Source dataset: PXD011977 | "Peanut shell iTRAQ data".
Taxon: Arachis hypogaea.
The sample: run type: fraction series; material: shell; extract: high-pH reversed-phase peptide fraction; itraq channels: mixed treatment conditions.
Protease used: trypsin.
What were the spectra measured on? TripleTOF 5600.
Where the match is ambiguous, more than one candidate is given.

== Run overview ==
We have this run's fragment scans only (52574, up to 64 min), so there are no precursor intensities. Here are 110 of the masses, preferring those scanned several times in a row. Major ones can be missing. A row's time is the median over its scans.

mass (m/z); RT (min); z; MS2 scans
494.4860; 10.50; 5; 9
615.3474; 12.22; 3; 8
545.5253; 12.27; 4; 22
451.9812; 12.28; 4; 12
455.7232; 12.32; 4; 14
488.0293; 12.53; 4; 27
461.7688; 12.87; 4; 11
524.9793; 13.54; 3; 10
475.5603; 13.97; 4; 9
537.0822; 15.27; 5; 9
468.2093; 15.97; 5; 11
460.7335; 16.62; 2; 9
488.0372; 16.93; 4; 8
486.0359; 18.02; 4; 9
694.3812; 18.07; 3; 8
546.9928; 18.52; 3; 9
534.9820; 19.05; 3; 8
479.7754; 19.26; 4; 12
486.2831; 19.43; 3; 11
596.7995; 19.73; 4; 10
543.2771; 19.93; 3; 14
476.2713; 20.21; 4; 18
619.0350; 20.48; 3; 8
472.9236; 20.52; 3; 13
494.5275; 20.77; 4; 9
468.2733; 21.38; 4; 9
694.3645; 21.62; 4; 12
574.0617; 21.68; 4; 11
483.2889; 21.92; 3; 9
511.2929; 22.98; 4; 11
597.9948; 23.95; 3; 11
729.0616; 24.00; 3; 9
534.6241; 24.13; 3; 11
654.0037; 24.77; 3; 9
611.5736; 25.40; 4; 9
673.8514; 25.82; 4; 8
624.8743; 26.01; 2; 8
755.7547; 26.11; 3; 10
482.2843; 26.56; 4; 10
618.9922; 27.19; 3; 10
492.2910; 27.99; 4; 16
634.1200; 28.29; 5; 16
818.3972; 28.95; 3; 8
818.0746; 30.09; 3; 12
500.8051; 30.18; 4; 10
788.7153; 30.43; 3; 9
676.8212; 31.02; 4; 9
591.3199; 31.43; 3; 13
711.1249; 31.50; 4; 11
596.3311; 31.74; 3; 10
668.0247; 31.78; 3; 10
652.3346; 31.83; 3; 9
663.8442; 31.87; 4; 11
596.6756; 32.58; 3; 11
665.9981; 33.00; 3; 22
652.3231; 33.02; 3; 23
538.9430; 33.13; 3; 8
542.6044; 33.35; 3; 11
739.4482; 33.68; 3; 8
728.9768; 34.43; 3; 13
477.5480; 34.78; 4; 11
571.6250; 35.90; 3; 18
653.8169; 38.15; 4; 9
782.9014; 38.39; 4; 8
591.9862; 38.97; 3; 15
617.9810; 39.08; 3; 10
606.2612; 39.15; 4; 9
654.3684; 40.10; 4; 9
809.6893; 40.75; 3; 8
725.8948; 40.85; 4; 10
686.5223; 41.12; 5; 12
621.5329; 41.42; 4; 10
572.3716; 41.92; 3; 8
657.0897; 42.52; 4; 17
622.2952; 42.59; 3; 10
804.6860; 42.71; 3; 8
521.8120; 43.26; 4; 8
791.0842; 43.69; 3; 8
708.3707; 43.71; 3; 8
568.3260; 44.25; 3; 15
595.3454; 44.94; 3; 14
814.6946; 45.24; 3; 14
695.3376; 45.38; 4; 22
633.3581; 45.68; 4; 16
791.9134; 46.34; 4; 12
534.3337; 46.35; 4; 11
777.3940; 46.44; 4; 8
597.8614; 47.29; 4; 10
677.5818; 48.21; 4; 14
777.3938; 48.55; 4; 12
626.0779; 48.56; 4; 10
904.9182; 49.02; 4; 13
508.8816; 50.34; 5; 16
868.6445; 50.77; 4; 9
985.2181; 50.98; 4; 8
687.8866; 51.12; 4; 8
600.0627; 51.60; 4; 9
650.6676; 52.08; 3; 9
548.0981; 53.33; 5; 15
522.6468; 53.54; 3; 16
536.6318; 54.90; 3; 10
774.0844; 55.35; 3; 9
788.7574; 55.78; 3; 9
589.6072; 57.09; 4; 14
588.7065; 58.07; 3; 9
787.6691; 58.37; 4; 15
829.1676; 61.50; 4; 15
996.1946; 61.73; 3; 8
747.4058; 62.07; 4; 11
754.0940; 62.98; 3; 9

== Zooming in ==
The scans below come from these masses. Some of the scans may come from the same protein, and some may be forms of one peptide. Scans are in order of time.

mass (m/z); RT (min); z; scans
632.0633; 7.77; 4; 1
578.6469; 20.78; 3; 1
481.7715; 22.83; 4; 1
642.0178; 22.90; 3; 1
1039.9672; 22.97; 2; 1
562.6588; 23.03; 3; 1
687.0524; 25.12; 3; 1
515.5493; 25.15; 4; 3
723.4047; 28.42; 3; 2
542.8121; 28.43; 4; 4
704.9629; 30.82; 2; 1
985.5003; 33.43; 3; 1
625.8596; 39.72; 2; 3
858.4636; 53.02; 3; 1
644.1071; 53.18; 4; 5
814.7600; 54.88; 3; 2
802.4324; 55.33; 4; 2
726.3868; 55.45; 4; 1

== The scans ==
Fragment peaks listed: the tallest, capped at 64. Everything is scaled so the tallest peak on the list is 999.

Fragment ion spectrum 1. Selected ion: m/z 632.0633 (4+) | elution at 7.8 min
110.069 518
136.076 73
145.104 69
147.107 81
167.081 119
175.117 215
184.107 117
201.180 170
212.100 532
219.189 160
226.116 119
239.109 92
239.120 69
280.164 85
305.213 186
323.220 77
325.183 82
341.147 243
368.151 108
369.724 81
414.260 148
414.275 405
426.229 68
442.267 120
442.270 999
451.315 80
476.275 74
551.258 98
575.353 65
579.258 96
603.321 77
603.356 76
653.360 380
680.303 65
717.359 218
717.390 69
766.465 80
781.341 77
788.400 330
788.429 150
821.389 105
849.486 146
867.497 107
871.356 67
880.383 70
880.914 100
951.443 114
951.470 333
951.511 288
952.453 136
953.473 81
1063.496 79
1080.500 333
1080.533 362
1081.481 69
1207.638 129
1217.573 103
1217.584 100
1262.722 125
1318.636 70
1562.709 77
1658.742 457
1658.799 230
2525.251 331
Best candidate: (itraq8)-HPNITPGADTHEYANSNLNR
Assignment confidence: 99%
Close rivals: -
Peaks accounted for: 110.069 (Imm-H), 136.076 (Imm-Y), 175.117 (y1), 184.107 (int. PN-CO), 212.100 (int. PN), 226.116 (int. PGA), 305.213 (tag ion), 325.183 (int. PNI), 341.147 (int. PGAD), 414.275 (a1), 442.270 (b1), 603.321 (y5), 653.360 (b3), 717.359 (y6), 766.465 (b4), 781.341 (y14²⁺), 788.400 (y7), 849.486 (b5-H2O), 867.497 (b5), 951.470 (y8), 953.473 (b15-NH3²⁺), 1063.496 (y9-NH3), 1080.500 (y9), 1207.638 (b9), 1217.573 (y10), 1318.636 (y11), 1658.742 (y15), 2525.251 (precursor)

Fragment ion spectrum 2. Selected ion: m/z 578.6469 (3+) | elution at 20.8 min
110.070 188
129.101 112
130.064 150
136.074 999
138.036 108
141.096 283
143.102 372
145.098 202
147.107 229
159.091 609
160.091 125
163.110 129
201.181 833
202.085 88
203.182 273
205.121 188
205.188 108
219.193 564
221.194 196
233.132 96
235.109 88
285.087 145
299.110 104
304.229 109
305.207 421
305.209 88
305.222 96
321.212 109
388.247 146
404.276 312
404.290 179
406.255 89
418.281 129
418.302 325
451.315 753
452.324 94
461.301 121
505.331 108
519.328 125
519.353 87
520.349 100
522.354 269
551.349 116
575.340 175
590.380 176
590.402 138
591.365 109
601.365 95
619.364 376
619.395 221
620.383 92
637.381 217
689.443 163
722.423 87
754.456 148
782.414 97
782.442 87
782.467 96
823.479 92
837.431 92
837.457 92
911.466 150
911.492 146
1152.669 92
Best candidate: (itraq8)-LSNYEWDAK(itraq8)
Assignment confidence: 99%
Close rivals: -
Peaks accounted for: 136.074 (Imm-Y), 159.091 (Imm-W), 418.302 (b1), 451.315 (y1), 505.331 (b2), 522.354 (y2), 591.365 (a3), 601.365 (b3-H2O), 619.364 (b3), 637.381 (y3), 782.442 (b4), 911.466 (b5)

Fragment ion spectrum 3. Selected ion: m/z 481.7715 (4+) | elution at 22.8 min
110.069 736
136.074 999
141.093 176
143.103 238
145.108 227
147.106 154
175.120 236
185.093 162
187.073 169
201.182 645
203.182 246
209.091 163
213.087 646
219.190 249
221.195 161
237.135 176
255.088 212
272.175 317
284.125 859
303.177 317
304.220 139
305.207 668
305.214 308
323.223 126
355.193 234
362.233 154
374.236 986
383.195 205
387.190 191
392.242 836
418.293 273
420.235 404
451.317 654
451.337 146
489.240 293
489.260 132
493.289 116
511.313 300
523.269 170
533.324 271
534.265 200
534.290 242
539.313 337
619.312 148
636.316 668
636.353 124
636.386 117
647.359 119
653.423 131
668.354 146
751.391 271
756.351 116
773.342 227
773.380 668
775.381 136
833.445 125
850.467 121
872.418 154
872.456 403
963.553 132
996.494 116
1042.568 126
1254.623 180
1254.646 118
Best candidate: (itraq8)-IDTPTELVDLNHPR
Assignment confidence: 90%
Close rivals: -
Peaks accounted for: 110.069 (Imm-H), 175.120 (y1), 272.175 (y2), 305.214 (tag ion), 418.293 (b1), 523.269 (y4), 533.324 (b2), 636.353 (y5), 751.391 (y6), 833.445 (y7-NH3), 850.467 (y7), 963.553 (y8)

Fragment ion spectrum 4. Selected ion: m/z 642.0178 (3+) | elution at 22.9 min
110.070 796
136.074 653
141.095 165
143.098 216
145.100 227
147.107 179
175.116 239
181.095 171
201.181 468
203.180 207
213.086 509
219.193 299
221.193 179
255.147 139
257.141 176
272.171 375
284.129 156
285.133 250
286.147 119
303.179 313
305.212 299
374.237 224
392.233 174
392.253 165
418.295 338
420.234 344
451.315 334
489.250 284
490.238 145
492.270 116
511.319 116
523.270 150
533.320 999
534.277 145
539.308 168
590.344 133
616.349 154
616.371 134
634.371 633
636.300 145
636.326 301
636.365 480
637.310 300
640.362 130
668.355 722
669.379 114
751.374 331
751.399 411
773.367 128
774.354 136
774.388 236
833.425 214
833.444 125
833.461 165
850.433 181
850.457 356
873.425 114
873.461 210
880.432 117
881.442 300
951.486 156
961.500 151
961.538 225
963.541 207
The same neutral mass as scan 3, in a different charge state and at about the same time. The peaks in common include that scan's b2, y1, y2, y4, y5, y6, y7 and y8.
Best candidate: (itraq8)-IDTPTELVDLNHPR
Assignment confidence: 99%
Close rivals: -
Peaks accounted for: 110.070 (Imm-H), 175.116 (y1), 255.147 (y2-NH3), 272.171 (y2), 305.212 (tag ion), 418.295 (b1), 523.270 (y4), 533.320 (b2), 616.371 (b3-H2O), 634.371 (b3), 636.365 (y5), 751.374 (y6), 833.425 (y7-NH3), 850.457 (y7), 961.500 (b6), 963.541 (y8)

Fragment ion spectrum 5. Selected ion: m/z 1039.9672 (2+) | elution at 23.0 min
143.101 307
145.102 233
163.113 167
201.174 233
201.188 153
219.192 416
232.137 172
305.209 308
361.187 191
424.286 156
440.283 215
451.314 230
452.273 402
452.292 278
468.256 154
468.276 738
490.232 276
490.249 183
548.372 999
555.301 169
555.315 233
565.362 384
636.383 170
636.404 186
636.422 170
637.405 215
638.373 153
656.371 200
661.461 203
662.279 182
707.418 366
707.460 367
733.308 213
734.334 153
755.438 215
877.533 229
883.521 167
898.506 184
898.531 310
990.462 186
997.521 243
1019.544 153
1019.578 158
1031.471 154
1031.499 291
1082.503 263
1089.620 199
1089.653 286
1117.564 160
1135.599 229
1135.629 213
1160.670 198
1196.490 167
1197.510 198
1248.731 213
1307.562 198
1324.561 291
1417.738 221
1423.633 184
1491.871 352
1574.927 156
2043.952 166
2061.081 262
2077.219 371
Best candidate: (itraq8)-YSTVQNWYAGDEEGR
Assignment confidence: 99%
Close rivals: -
Peaks accounted for: 232.137 (y2), 361.187 (y3), 440.283 (a1), 468.276 (b1), 490.232 (y4), 555.315 (b2), 656.371 (b3), 662.279 (y6), 733.308 (y7), 755.438 (b4), 997.521 (b6), 1031.471 (precursor-NH3²⁺), 1196.490 (y10), 1324.561 (y11), 1417.738 (b9), 1423.633 (y12)

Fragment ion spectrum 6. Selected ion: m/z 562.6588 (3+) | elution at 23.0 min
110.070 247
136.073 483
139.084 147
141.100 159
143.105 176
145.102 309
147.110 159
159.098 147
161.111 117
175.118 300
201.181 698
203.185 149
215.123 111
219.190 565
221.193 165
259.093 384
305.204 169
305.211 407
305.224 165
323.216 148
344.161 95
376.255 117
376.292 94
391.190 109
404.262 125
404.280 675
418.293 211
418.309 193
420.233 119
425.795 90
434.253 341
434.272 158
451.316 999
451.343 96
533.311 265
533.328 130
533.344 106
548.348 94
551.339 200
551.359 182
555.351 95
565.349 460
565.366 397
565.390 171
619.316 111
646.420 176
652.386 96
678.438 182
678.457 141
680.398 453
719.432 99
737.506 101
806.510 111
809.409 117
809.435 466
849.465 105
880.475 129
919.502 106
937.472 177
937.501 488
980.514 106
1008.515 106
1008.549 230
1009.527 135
Best candidate: (itraq8)-VFEEAGALNK(itraq8)
Assignment confidence: 99%
Close rivals: -
Peaks accounted for: 376.292 (a1), 404.280 (b1), 451.316 (y1), 533.344 (b2-H2O), 551.359 (b2), 565.366 (y2), 652.386 (a3), 678.438 (y3), 680.398 (b3), 806.510 (y5), 809.435 (b4), 880.475 (b5), 937.501 (b6), 1008.515 (b7)

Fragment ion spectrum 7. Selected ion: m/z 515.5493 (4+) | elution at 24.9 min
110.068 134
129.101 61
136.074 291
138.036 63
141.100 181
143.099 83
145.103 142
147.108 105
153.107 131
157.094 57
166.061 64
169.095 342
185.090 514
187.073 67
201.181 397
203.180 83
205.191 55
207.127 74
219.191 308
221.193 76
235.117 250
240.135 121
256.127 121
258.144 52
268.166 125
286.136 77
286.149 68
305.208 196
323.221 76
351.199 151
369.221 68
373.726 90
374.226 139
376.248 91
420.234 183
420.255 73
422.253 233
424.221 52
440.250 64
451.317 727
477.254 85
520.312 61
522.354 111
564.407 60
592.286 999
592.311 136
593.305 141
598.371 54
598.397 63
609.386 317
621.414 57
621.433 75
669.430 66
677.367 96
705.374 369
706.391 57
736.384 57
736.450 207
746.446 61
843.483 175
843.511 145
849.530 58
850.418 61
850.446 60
Best candidate: (itraq8)-DGDLLEGVIPHSAK(itraq8)
Assignment confidence: 99%
Close rivals: -
Peaks accounted for: 373.726 (y4²⁺), 420.234 (b1), 422.253 (y5²⁺), 451.317 (y1), 477.254 (b2), 522.354 (y2), 592.286 (b3), 609.386 (y3), 705.374 (b4), 746.446 (y4)

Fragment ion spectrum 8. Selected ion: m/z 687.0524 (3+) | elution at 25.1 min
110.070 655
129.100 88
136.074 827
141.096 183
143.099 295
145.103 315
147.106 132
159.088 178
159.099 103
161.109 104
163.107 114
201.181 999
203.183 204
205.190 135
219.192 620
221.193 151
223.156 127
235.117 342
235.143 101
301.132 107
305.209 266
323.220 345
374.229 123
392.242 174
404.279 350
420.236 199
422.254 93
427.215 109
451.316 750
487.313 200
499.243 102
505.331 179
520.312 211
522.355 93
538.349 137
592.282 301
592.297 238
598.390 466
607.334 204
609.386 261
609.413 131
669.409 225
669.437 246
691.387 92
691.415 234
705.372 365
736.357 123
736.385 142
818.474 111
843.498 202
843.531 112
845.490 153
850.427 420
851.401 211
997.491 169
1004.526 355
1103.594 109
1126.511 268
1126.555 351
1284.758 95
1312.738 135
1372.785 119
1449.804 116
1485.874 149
The same neutral mass as scan 7, at another charge and at about the same time. Shared peaks include scan 7's b1, b3, b4, y1, y2, y3 and y5²⁺.
Best candidate: (itraq8)-DGDLLEGVIPHSAK(itraq8)
Assignment confidence: 99%
Close rivals: -
Peaks accounted for: 110.070 (Imm-H), 392.242 (a1), 420.236 (b1), 422.254 (y5²⁺), 451.316 (y1), 505.331 (y2-NH3), 522.355 (y2), 592.282 (b3), 609.386 (y3), 705.372 (b4), 843.498 (y5), 1004.526 (b7), 1103.594 (b8)

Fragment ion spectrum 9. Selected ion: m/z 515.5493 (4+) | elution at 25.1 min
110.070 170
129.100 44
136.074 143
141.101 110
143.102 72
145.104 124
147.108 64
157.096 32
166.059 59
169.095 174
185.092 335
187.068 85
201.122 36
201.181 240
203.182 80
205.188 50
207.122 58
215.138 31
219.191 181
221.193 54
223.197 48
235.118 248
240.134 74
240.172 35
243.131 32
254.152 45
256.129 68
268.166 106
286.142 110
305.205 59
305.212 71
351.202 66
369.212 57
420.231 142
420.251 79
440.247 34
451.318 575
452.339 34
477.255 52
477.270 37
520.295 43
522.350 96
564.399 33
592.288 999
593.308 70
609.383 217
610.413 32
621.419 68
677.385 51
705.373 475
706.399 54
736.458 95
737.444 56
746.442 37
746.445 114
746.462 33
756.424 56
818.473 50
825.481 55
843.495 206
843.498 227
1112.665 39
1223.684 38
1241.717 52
Same precursor as scan 7 and at about the same time. Recurring here: that scan's b2, b3, b4, y1, y2, y3 and y4.
Best candidate: (itraq8)-DGDLLEGVIPHSAK(itraq8)
Assignment confidence: 99%
Close rivals: -
Peaks accounted for: 110.070 (Imm-H), 157.096 (int. GV), 207.122 (int. PH-CO), 235.118 (int. PH), 305.212 (tag ion), 451.318 (y1), 477.255 (b2), 522.350 (y2), 592.288 (b3), 609.383 (y3), 705.373 (b4), 746.445 (y4), 825.481 (y5-H2O), 843.498 (y5), 1112.665 (y8), 1223.684 (y9-H2O), 1241.717 (y9)

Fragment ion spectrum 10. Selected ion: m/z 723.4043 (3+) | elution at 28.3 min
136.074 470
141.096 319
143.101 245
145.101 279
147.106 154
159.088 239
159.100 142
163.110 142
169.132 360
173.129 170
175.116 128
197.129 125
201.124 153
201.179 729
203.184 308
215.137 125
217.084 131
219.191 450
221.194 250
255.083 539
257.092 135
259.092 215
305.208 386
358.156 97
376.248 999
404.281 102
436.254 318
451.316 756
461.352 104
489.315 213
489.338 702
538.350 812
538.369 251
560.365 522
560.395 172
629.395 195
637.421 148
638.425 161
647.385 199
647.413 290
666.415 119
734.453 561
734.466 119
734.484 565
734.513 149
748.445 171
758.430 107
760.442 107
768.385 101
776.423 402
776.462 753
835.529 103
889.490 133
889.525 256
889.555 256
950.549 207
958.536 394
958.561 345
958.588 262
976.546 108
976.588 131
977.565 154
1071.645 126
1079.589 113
Best candidate: (itraq8)-AIASELSLEDTPVSK(itraq8)
Assignment confidence: 99%
Close rivals: -
Peaks accounted for: 376.248 (b1), 451.316 (y1), 489.338 (b2), 538.350 (y2), 560.365 (b3), 629.395 (b4-H2O), 637.421 (y3), 647.413 (b4), 734.466 (y4), 758.430 (b5-H2O), 835.529 (y5), 889.525 (b6), 950.549 (y6), 958.561 (b7-H2O), 976.546 (b7), 1071.645 (b8-H2O), 1079.589 (y7)

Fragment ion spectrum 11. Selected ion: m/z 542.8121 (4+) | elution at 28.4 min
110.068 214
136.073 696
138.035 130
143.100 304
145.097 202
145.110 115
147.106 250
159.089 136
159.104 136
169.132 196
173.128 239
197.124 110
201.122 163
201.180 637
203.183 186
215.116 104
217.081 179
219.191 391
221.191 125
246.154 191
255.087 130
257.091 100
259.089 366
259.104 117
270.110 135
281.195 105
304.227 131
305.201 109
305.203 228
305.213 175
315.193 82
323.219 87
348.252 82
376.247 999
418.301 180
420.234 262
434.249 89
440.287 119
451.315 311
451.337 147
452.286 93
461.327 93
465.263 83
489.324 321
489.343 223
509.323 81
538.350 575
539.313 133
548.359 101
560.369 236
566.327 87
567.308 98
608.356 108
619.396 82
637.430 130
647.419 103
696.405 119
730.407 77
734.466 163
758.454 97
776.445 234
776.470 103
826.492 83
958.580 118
The same neutral mass as scan 10, in a different charge state and at about the same time. Recurring here: scan 10's b1, b2, b3, y1, y2, y3 and y4.
Best candidate: (itraq8)-AIASELSLEDTPVSK(itraq8)
Assignment confidence: 99%
Close rivals: -
Peaks accounted for: 305.213 (tag ion), 348.252 (a1), 376.247 (b1), 451.315 (y1), 489.343 (b2), 538.350 (y2), 560.369 (b3), 619.396 (y3-H2O), 637.430 (y3), 734.466 (y4), 776.445 (b5)

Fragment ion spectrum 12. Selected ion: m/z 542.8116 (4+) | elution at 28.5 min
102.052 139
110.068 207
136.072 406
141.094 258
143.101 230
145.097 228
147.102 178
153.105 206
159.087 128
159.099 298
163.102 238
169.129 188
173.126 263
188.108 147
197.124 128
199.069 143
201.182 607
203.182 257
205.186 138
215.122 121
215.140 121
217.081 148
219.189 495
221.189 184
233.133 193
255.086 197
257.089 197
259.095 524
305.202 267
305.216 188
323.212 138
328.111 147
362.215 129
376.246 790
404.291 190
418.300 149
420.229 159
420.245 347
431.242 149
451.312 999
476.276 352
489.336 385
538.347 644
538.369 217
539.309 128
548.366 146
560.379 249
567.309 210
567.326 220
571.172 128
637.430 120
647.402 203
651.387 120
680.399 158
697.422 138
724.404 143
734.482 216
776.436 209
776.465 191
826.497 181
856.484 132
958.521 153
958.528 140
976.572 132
The same precursor as scan 11 and at about the same time. The peaks in common include that scan's b1, b2, b3, b5, y1, y2, y3 and y4.
Best candidate: (itraq8)-AIASELSLEDTPVSK(itraq8)
Assignment confidence: 99%
Close rivals: -
Peaks accounted for: 376.246 (b1), 451.312 (y1), 489.336 (b2), 538.347 (y2), 560.379 (b3), 637.430 (y3), 647.402 (b4), 734.482 (y4), 776.436 (b5), 976.572 (b7)

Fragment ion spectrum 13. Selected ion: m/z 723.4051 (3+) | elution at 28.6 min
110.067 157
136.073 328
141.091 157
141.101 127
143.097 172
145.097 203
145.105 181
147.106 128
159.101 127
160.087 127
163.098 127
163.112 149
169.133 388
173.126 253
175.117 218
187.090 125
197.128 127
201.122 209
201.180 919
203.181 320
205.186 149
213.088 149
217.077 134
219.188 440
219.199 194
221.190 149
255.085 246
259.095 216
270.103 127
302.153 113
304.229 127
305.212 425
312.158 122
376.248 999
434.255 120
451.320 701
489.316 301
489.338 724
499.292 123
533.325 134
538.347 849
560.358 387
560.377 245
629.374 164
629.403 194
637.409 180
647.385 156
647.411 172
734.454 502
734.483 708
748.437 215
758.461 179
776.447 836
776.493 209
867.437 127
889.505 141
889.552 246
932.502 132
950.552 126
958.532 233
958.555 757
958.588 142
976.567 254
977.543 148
Same precursor as scan 10 and at about the same time. Recurring here: that scan's b3, b4, b7, y1, y2, y3, y4 and y6.
Best candidate: (itraq8)-AIASELSLEDTPVSK(itraq8)
Assignment confidence: 99%
Close rivals: -
Peaks accounted for: 305.212 (tag ion), 376.248 (b1), 451.320 (y1), 489.338 (b2), 538.347 (y2), 560.377 (b3), 629.403 (b4-H2O), 637.409 (y3), 647.411 (b4), 734.483 (y4), 776.447 (b5), 889.552 (b6), 950.552 (y6), 958.555 (b7-H2O), 976.567 (b7)

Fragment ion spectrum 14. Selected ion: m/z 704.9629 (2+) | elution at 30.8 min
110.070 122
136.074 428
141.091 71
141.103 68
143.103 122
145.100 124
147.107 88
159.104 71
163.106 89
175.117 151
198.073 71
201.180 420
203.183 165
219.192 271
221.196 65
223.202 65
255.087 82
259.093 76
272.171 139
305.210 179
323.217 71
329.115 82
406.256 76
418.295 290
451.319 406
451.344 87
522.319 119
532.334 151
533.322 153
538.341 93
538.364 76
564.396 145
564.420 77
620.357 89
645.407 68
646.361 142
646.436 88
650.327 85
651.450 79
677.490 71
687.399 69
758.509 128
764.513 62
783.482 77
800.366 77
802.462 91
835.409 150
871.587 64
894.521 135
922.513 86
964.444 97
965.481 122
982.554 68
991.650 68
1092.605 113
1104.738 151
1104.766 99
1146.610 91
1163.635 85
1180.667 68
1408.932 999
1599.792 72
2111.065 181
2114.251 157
Best candidate: (itraq8)-INIILSK(itraq8)
Assignment confidence: 75%
Close rivals: -
Peaks accounted for: 305.210 (tag ion), 418.295 (b1), 451.319 (y1), 532.334 (b2), 538.341 (y2), 758.509 (b4), 764.513 (y4), 871.587 (b5), 991.650 (y6), 1408.932 (precursor)

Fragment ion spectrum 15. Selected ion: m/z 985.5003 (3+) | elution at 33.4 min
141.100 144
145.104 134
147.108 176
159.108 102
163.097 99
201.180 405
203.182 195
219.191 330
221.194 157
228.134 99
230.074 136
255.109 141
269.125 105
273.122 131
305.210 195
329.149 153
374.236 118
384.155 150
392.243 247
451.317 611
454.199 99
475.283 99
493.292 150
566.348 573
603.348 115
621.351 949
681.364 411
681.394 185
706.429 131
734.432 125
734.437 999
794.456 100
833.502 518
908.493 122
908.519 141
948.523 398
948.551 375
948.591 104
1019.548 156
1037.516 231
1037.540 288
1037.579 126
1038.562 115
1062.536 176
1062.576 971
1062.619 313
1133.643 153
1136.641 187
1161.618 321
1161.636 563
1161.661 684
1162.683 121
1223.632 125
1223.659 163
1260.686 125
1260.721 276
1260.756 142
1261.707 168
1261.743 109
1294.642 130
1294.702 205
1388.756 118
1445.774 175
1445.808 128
Best candidate: (itraq8)-STQIVDNVVQGSQASVENIDDK(itraq8)
Assignment confidence: 99%
Close rivals: -
Peaks accounted for: 228.134 (int. VQ), 305.210 (tag ion), 392.243 (b1), 451.317 (y1), 475.283 (b2-H2O), 493.292 (b2), 566.348 (y2), 603.348 (b3-H2O), 621.351 (b3), 681.364 (y3), 734.437 (b4), 794.456 (y4), 833.502 (b5), 908.493 (y5), 948.523 (b6), 1019.548 (y6-H2O), 1037.540 (y6), 1062.576 (b7), 1133.643 (a8), 1161.636 (b8), 1223.632 (y8), 1260.721 (b9), 1294.702 (y9), 1388.756 (b10), 1445.774 (b11)

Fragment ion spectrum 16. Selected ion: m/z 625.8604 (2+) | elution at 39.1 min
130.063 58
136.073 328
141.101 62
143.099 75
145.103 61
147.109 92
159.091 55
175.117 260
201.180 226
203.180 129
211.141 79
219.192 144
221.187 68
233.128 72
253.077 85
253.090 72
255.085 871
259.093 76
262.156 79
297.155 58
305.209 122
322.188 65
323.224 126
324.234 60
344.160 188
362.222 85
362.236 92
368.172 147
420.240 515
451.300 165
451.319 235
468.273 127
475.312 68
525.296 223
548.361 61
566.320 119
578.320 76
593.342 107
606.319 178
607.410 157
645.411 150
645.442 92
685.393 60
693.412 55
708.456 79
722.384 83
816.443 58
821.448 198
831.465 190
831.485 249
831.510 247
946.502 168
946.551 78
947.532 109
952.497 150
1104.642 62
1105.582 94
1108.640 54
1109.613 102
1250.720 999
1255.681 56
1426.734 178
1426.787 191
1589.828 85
Best candidate: (itraq8)-DWPLLFR
Assignment confidence: 99%
Close rivals: -
Peaks accounted for: 159.091 (Imm-W), 175.117 (y1), 322.188 (y2), 420.240 (b1), 548.361 (y4), 578.320 (a2), 606.319 (b2), 645.411 (y5), 816.443 (b4), 831.485 (y6), 1250.720 (precursor)

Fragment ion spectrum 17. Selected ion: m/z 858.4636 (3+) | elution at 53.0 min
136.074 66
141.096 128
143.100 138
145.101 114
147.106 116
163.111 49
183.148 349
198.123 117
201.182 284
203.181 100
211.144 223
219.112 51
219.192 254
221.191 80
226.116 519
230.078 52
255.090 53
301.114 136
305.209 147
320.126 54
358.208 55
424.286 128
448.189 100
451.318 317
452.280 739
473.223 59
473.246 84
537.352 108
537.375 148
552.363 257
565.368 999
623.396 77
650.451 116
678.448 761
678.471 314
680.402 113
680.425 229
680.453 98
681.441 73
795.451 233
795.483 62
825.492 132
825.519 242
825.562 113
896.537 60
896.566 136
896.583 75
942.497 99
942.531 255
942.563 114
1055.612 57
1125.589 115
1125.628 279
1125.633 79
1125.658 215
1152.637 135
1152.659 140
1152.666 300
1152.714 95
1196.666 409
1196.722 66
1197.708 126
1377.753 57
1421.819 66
Best candidate: (itraq8)-FLIFANDAPQPLFDGATK(itraq8)
Assignment confidence: 99%
Close rivals: -
Peaks accounted for: 183.148 (int. PL-CO), 211.144 (int. PL), 219.112 (int. FA), 230.078 (int. ND), 301.114 (int. AND), 320.126 (int. FDG), 424.286 (a1), 451.318 (y1), 452.280 (b1), 537.375 (a2), 552.363 (y2), 565.368 (b2), 623.396 (y3), 650.451 (a3), 678.448 (b3), 680.425 (y4), 795.451 (y5), 825.519 (b4), 896.566 (b5), 942.531 (y6), 1055.612 (y7), 1125.628 (b7), 1152.659 (y8), 1196.666 (b8), 1377.753 (y10)

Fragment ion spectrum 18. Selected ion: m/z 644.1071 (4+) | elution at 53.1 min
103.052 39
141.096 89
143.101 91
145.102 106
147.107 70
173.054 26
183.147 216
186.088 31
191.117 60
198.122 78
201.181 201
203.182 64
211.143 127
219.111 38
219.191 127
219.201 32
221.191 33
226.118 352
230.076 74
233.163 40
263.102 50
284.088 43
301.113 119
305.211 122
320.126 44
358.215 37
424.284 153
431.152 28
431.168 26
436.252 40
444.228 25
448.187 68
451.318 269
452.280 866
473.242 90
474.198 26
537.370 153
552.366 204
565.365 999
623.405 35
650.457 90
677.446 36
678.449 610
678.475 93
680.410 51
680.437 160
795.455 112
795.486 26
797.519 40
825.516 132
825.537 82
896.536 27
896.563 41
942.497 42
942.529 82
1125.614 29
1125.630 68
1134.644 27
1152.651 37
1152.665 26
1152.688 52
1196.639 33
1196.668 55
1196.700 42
Same neutral mass as scan 17, at another charge and at about the same time. Recurring here: that scan's b8, y1, y2, y3, y4, y5, y6 and y8.
Best candidate: (itraq8)-FLIFANDAPQPLFDGATK(itraq8)
Assignment confidence: 99%
Close rivals: -
Peaks accounted for: 173.054 (int. DG), 186.088 (int. AN), 198.122 (int. PQ-CO), 211.143 (int. PL), 226.118 (int. PQ), 230.076 (int. ND), 263.102 (int. FD), 301.113 (int. AND), 305.211 (tag ion), 320.126 (int. FDG), 358.215 (int. PLF), 424.284 (a1), 448.187 (int. FAND), 451.318 (y1), 452.280 (b1), 473.242 (int. PLFD), 537.370 (a2), 552.366 (y2), 565.365 (b2), 623.405 (y3), 650.457 (a3), 678.449 (b3), 680.437 (y4), 795.455 (y5), 797.519 (a4), 825.516 (b4), 896.563 (b5), 942.529 (y6), 1125.630 (b7), 1134.644 (y8-H2O), 1152.651 (y8), 1196.668 (b8)

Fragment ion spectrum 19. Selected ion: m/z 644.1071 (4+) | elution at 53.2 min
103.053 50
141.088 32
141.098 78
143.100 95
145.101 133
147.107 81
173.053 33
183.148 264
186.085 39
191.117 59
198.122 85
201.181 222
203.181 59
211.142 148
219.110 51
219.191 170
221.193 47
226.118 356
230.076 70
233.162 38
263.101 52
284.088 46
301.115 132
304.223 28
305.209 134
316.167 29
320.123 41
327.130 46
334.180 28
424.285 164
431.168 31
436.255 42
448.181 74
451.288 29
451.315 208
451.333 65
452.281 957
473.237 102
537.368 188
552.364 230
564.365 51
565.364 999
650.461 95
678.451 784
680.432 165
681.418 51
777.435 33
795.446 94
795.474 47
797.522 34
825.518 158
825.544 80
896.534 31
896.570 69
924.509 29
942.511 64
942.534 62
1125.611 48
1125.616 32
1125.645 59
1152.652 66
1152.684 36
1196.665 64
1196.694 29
The same precursor as scan 18 and at about the same time. Shared peaks include that scan's b7, b8, y1, y2, y4, y5, y6 and y8.
Best candidate: (itraq8)-FLIFANDAPQPLFDGATK(itraq8)
Assignment confidence: 99%
Close rivals: -
Peaks accounted for: 183.148 (int. PL-CO), 198.122 (int. PQ-CO), 211.142 (int. PL), 226.118 (int. PQ), 230.076 (int. ND), 263.101 (int. FD), 301.115 (int. AND), 320.123 (int. FDG), 424.285 (a1), 436.255 (int. PQPL), 448.181 (int. FAND), 451.315 (y1), 452.281 (b1), 473.237 (int. PLFD), 537.368 (a2), 552.364 (y2), 565.364 (b2), 650.461 (a3), 678.451 (b3), 680.432 (y4), 777.435 (y5-H2O), 795.446 (y5), 797.522 (a4), 825.518 (b4), 896.570 (b5), 924.509 (y6-H2O), 942.511 (y6), 1125.616 (b7), 1152.652 (y8), 1196.665 (b8)

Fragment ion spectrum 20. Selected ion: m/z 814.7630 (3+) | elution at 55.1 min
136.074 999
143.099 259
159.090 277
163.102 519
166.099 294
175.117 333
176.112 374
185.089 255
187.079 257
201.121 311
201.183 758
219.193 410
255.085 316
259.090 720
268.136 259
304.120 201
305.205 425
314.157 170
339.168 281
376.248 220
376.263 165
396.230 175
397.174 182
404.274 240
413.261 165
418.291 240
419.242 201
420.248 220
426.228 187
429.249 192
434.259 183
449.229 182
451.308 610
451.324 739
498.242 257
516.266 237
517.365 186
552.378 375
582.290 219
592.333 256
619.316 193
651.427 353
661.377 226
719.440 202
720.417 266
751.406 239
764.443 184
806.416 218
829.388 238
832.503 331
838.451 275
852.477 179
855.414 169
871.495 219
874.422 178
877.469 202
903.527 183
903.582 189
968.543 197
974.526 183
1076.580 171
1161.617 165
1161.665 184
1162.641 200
Best candidate: unknown

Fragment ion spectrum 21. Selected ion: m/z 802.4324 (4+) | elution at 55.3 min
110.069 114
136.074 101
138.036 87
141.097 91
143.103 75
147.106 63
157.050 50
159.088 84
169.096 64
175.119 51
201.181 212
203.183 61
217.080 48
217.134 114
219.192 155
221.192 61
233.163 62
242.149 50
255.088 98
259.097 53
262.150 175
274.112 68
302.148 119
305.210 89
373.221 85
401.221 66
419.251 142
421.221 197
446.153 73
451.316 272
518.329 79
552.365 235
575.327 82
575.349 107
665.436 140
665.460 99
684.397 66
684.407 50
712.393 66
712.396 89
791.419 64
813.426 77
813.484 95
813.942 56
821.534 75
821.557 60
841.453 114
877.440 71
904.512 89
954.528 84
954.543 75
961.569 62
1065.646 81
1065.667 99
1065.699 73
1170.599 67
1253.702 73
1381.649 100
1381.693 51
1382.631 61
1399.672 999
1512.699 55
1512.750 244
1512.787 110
Best candidate: (itraq8)-NVGHEISENDLLQLFQPFGVITK(itraq8)
Assignment confidence: 99%
Close rivals: -
Peaks accounted for: 110.069 (Imm-H), 217.080 (int. SE), 242.149 (int. LQ), 302.148 (int. PFG), 305.210 (tag ion), 419.251 (b1), 421.221 (b5²⁺), 446.153 (int. SEND), 451.316 (y1), 518.329 (b2), 552.365 (y2), 575.349 (b3), 665.460 (y3), 684.407 (a4), 712.396 (b4), 813.426 (b12²⁺), 821.534 (y5), 841.453 (b5), 877.440 (b13²⁺), 954.528 (b6), 1065.667 (y7), 1170.599 (b8), 1381.649 (b10-H2O), 1382.631 (b10-NH3), 1399.672 (b10), 1512.750 (b11)

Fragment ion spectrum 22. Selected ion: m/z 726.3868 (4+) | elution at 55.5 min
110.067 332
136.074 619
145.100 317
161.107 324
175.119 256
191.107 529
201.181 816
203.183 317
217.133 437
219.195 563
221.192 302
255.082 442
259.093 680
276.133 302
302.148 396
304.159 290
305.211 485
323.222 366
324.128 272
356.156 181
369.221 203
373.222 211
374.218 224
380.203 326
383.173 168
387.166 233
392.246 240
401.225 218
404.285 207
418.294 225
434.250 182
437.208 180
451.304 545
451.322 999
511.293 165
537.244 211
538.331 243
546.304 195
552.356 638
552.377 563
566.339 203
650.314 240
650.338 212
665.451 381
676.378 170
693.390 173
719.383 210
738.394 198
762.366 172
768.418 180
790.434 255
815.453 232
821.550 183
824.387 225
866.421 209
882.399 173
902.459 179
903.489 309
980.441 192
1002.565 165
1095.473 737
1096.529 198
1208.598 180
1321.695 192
Compared with scan 21, this peptide measures about 304.18 Da lighter. Recurring here: scan 21's y1, y2, y3 and y5. Moved by the same mass: that scan's b10 to 1095.473.
Best candidate: NVGHEISENDLLQLFQPFGVITK(itraq8)
Assignment confidence: 90%
Close rivals: -
Peaks accounted for: 305.211 (tag ion), 451.322 (y1), 537.244 (b5), 552.356 (y2), 650.314 (b6), 665.451 (y3), 821.550 (y5), 980.441 (b9), 1095.473 (b10)

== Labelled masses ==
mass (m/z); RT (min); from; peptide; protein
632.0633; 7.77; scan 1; (itraq8)-HPNITPGADTHEYANSNLNR; RRM domain-containing protein (A0A444XTG5)
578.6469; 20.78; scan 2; (itraq8)-LSNYEWDAK(itraq8); Protein SIEVE ELEMENT OCCLUSION B (A0A6B9V9X0)
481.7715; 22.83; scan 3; (itraq8)-IDTPTELVDLNHPR; 2-oxoglutarate-dependent dioxygenase DAO (A0A445AIN4)
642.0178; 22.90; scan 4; (itraq8)-IDTPTELVDLNHPR; 2-oxoglutarate-dependent dioxygenase DAO (A0A445AIN4)
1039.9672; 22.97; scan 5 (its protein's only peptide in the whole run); (itraq8)-YSTVQNWYAGDEEGR; Uncharacterized protein (A0A445CV56) (rests on one peptide)
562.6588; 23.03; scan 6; (itraq8)-VFEEAGALNK(itraq8); Dihydroorotase, mitochondrial (A0A445BZA4)
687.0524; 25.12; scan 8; (itraq8)-DGDLLEGVIPHSAK(itraq8); Dihydroorotase, mitochondrial (A0A445BZA4)
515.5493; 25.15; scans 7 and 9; (itraq8)-DGDLLEGVIPHSAK(itraq8); Dihydroorotase, mitochondrial (A0A445BZA4)
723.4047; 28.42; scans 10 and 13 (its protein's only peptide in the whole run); (itraq8)-AIASELSLEDTPVSK(itraq8); CBS domain-containing protein (A0A444XWK4) (rests on one peptide)
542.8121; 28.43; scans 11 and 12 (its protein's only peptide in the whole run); (itraq8)-AIASELSLEDTPVSK(itraq8); CBS domain-containing protein (A0A444XWK4) (rests on one peptide)
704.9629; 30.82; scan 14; (itraq8)-INIILSK(itraq8) (uncertain); Protein SIEVE ELEMENT OCCLUSION B (A0A6B9V9X0), if the peptide is right
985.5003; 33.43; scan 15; (itraq8)-STQIVDNVVQGSQASVENIDDK(itraq8); Protein SIEVE ELEMENT OCCLUSION B (A0A6B9V9X0)
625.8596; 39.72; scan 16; (itraq8)-DWPLLFR; 2-oxoglutarate-dependent dioxygenase DAO (A0A445AIN4)
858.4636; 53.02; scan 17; (itraq8)-FLIFANDAPQPLFDGATK(itraq8); Protein SIEVE ELEMENT OCCLUSION B (A0A6B9V9X0)
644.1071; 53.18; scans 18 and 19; (itraq8)-FLIFANDAPQPLFDGATK(itraq8); Protein SIEVE ELEMENT OCCLUSION B (A0A6B9V9X0)
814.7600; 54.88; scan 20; unlabelled; -
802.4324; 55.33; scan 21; (itraq8)-NVGHEISENDLLQLFQPFGVITK(itraq8); RRM domain-containing protein (A0A444XTG5)
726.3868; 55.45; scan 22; NVGHEISENDLLQLFQPFGVITK(itraq8); RRM domain-containing protein (A0A444XTG5)

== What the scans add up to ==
- Scans 1, 21 and 22: 2 peptides of RRM domain-containing protein (Ahy_B09g099331, A0A444XTG5). These scans cover residues 50-72 and 355-374 of its 468 residues.
- Scans 2, 15, 17, 18 and 19: 3 peptides of Protein SIEVE ELEMENT OCCLUSION B (DS421_19g660000, A0A6B9V9X0). These scans cover residues 59-80, 121-129 and 304-321 of its 671 residues. Scan 14 may belong here too.
- Scans 3, 4 and 16: 2 peptides of 2-oxoglutarate-dependent dioxygenase DAO (Ahy_B02g060464, A0A445AIN4). These scans cover residues 157-163 and 265-278 of its 309 residues.
- Scans 6, 7, 8 and 9: 2 peptides of Dihydroorotase, mitochondrial (Ahy_A08g040461, A0A445BZA4). These scans cover residues 551-564 and 813-822 of its 880 residues.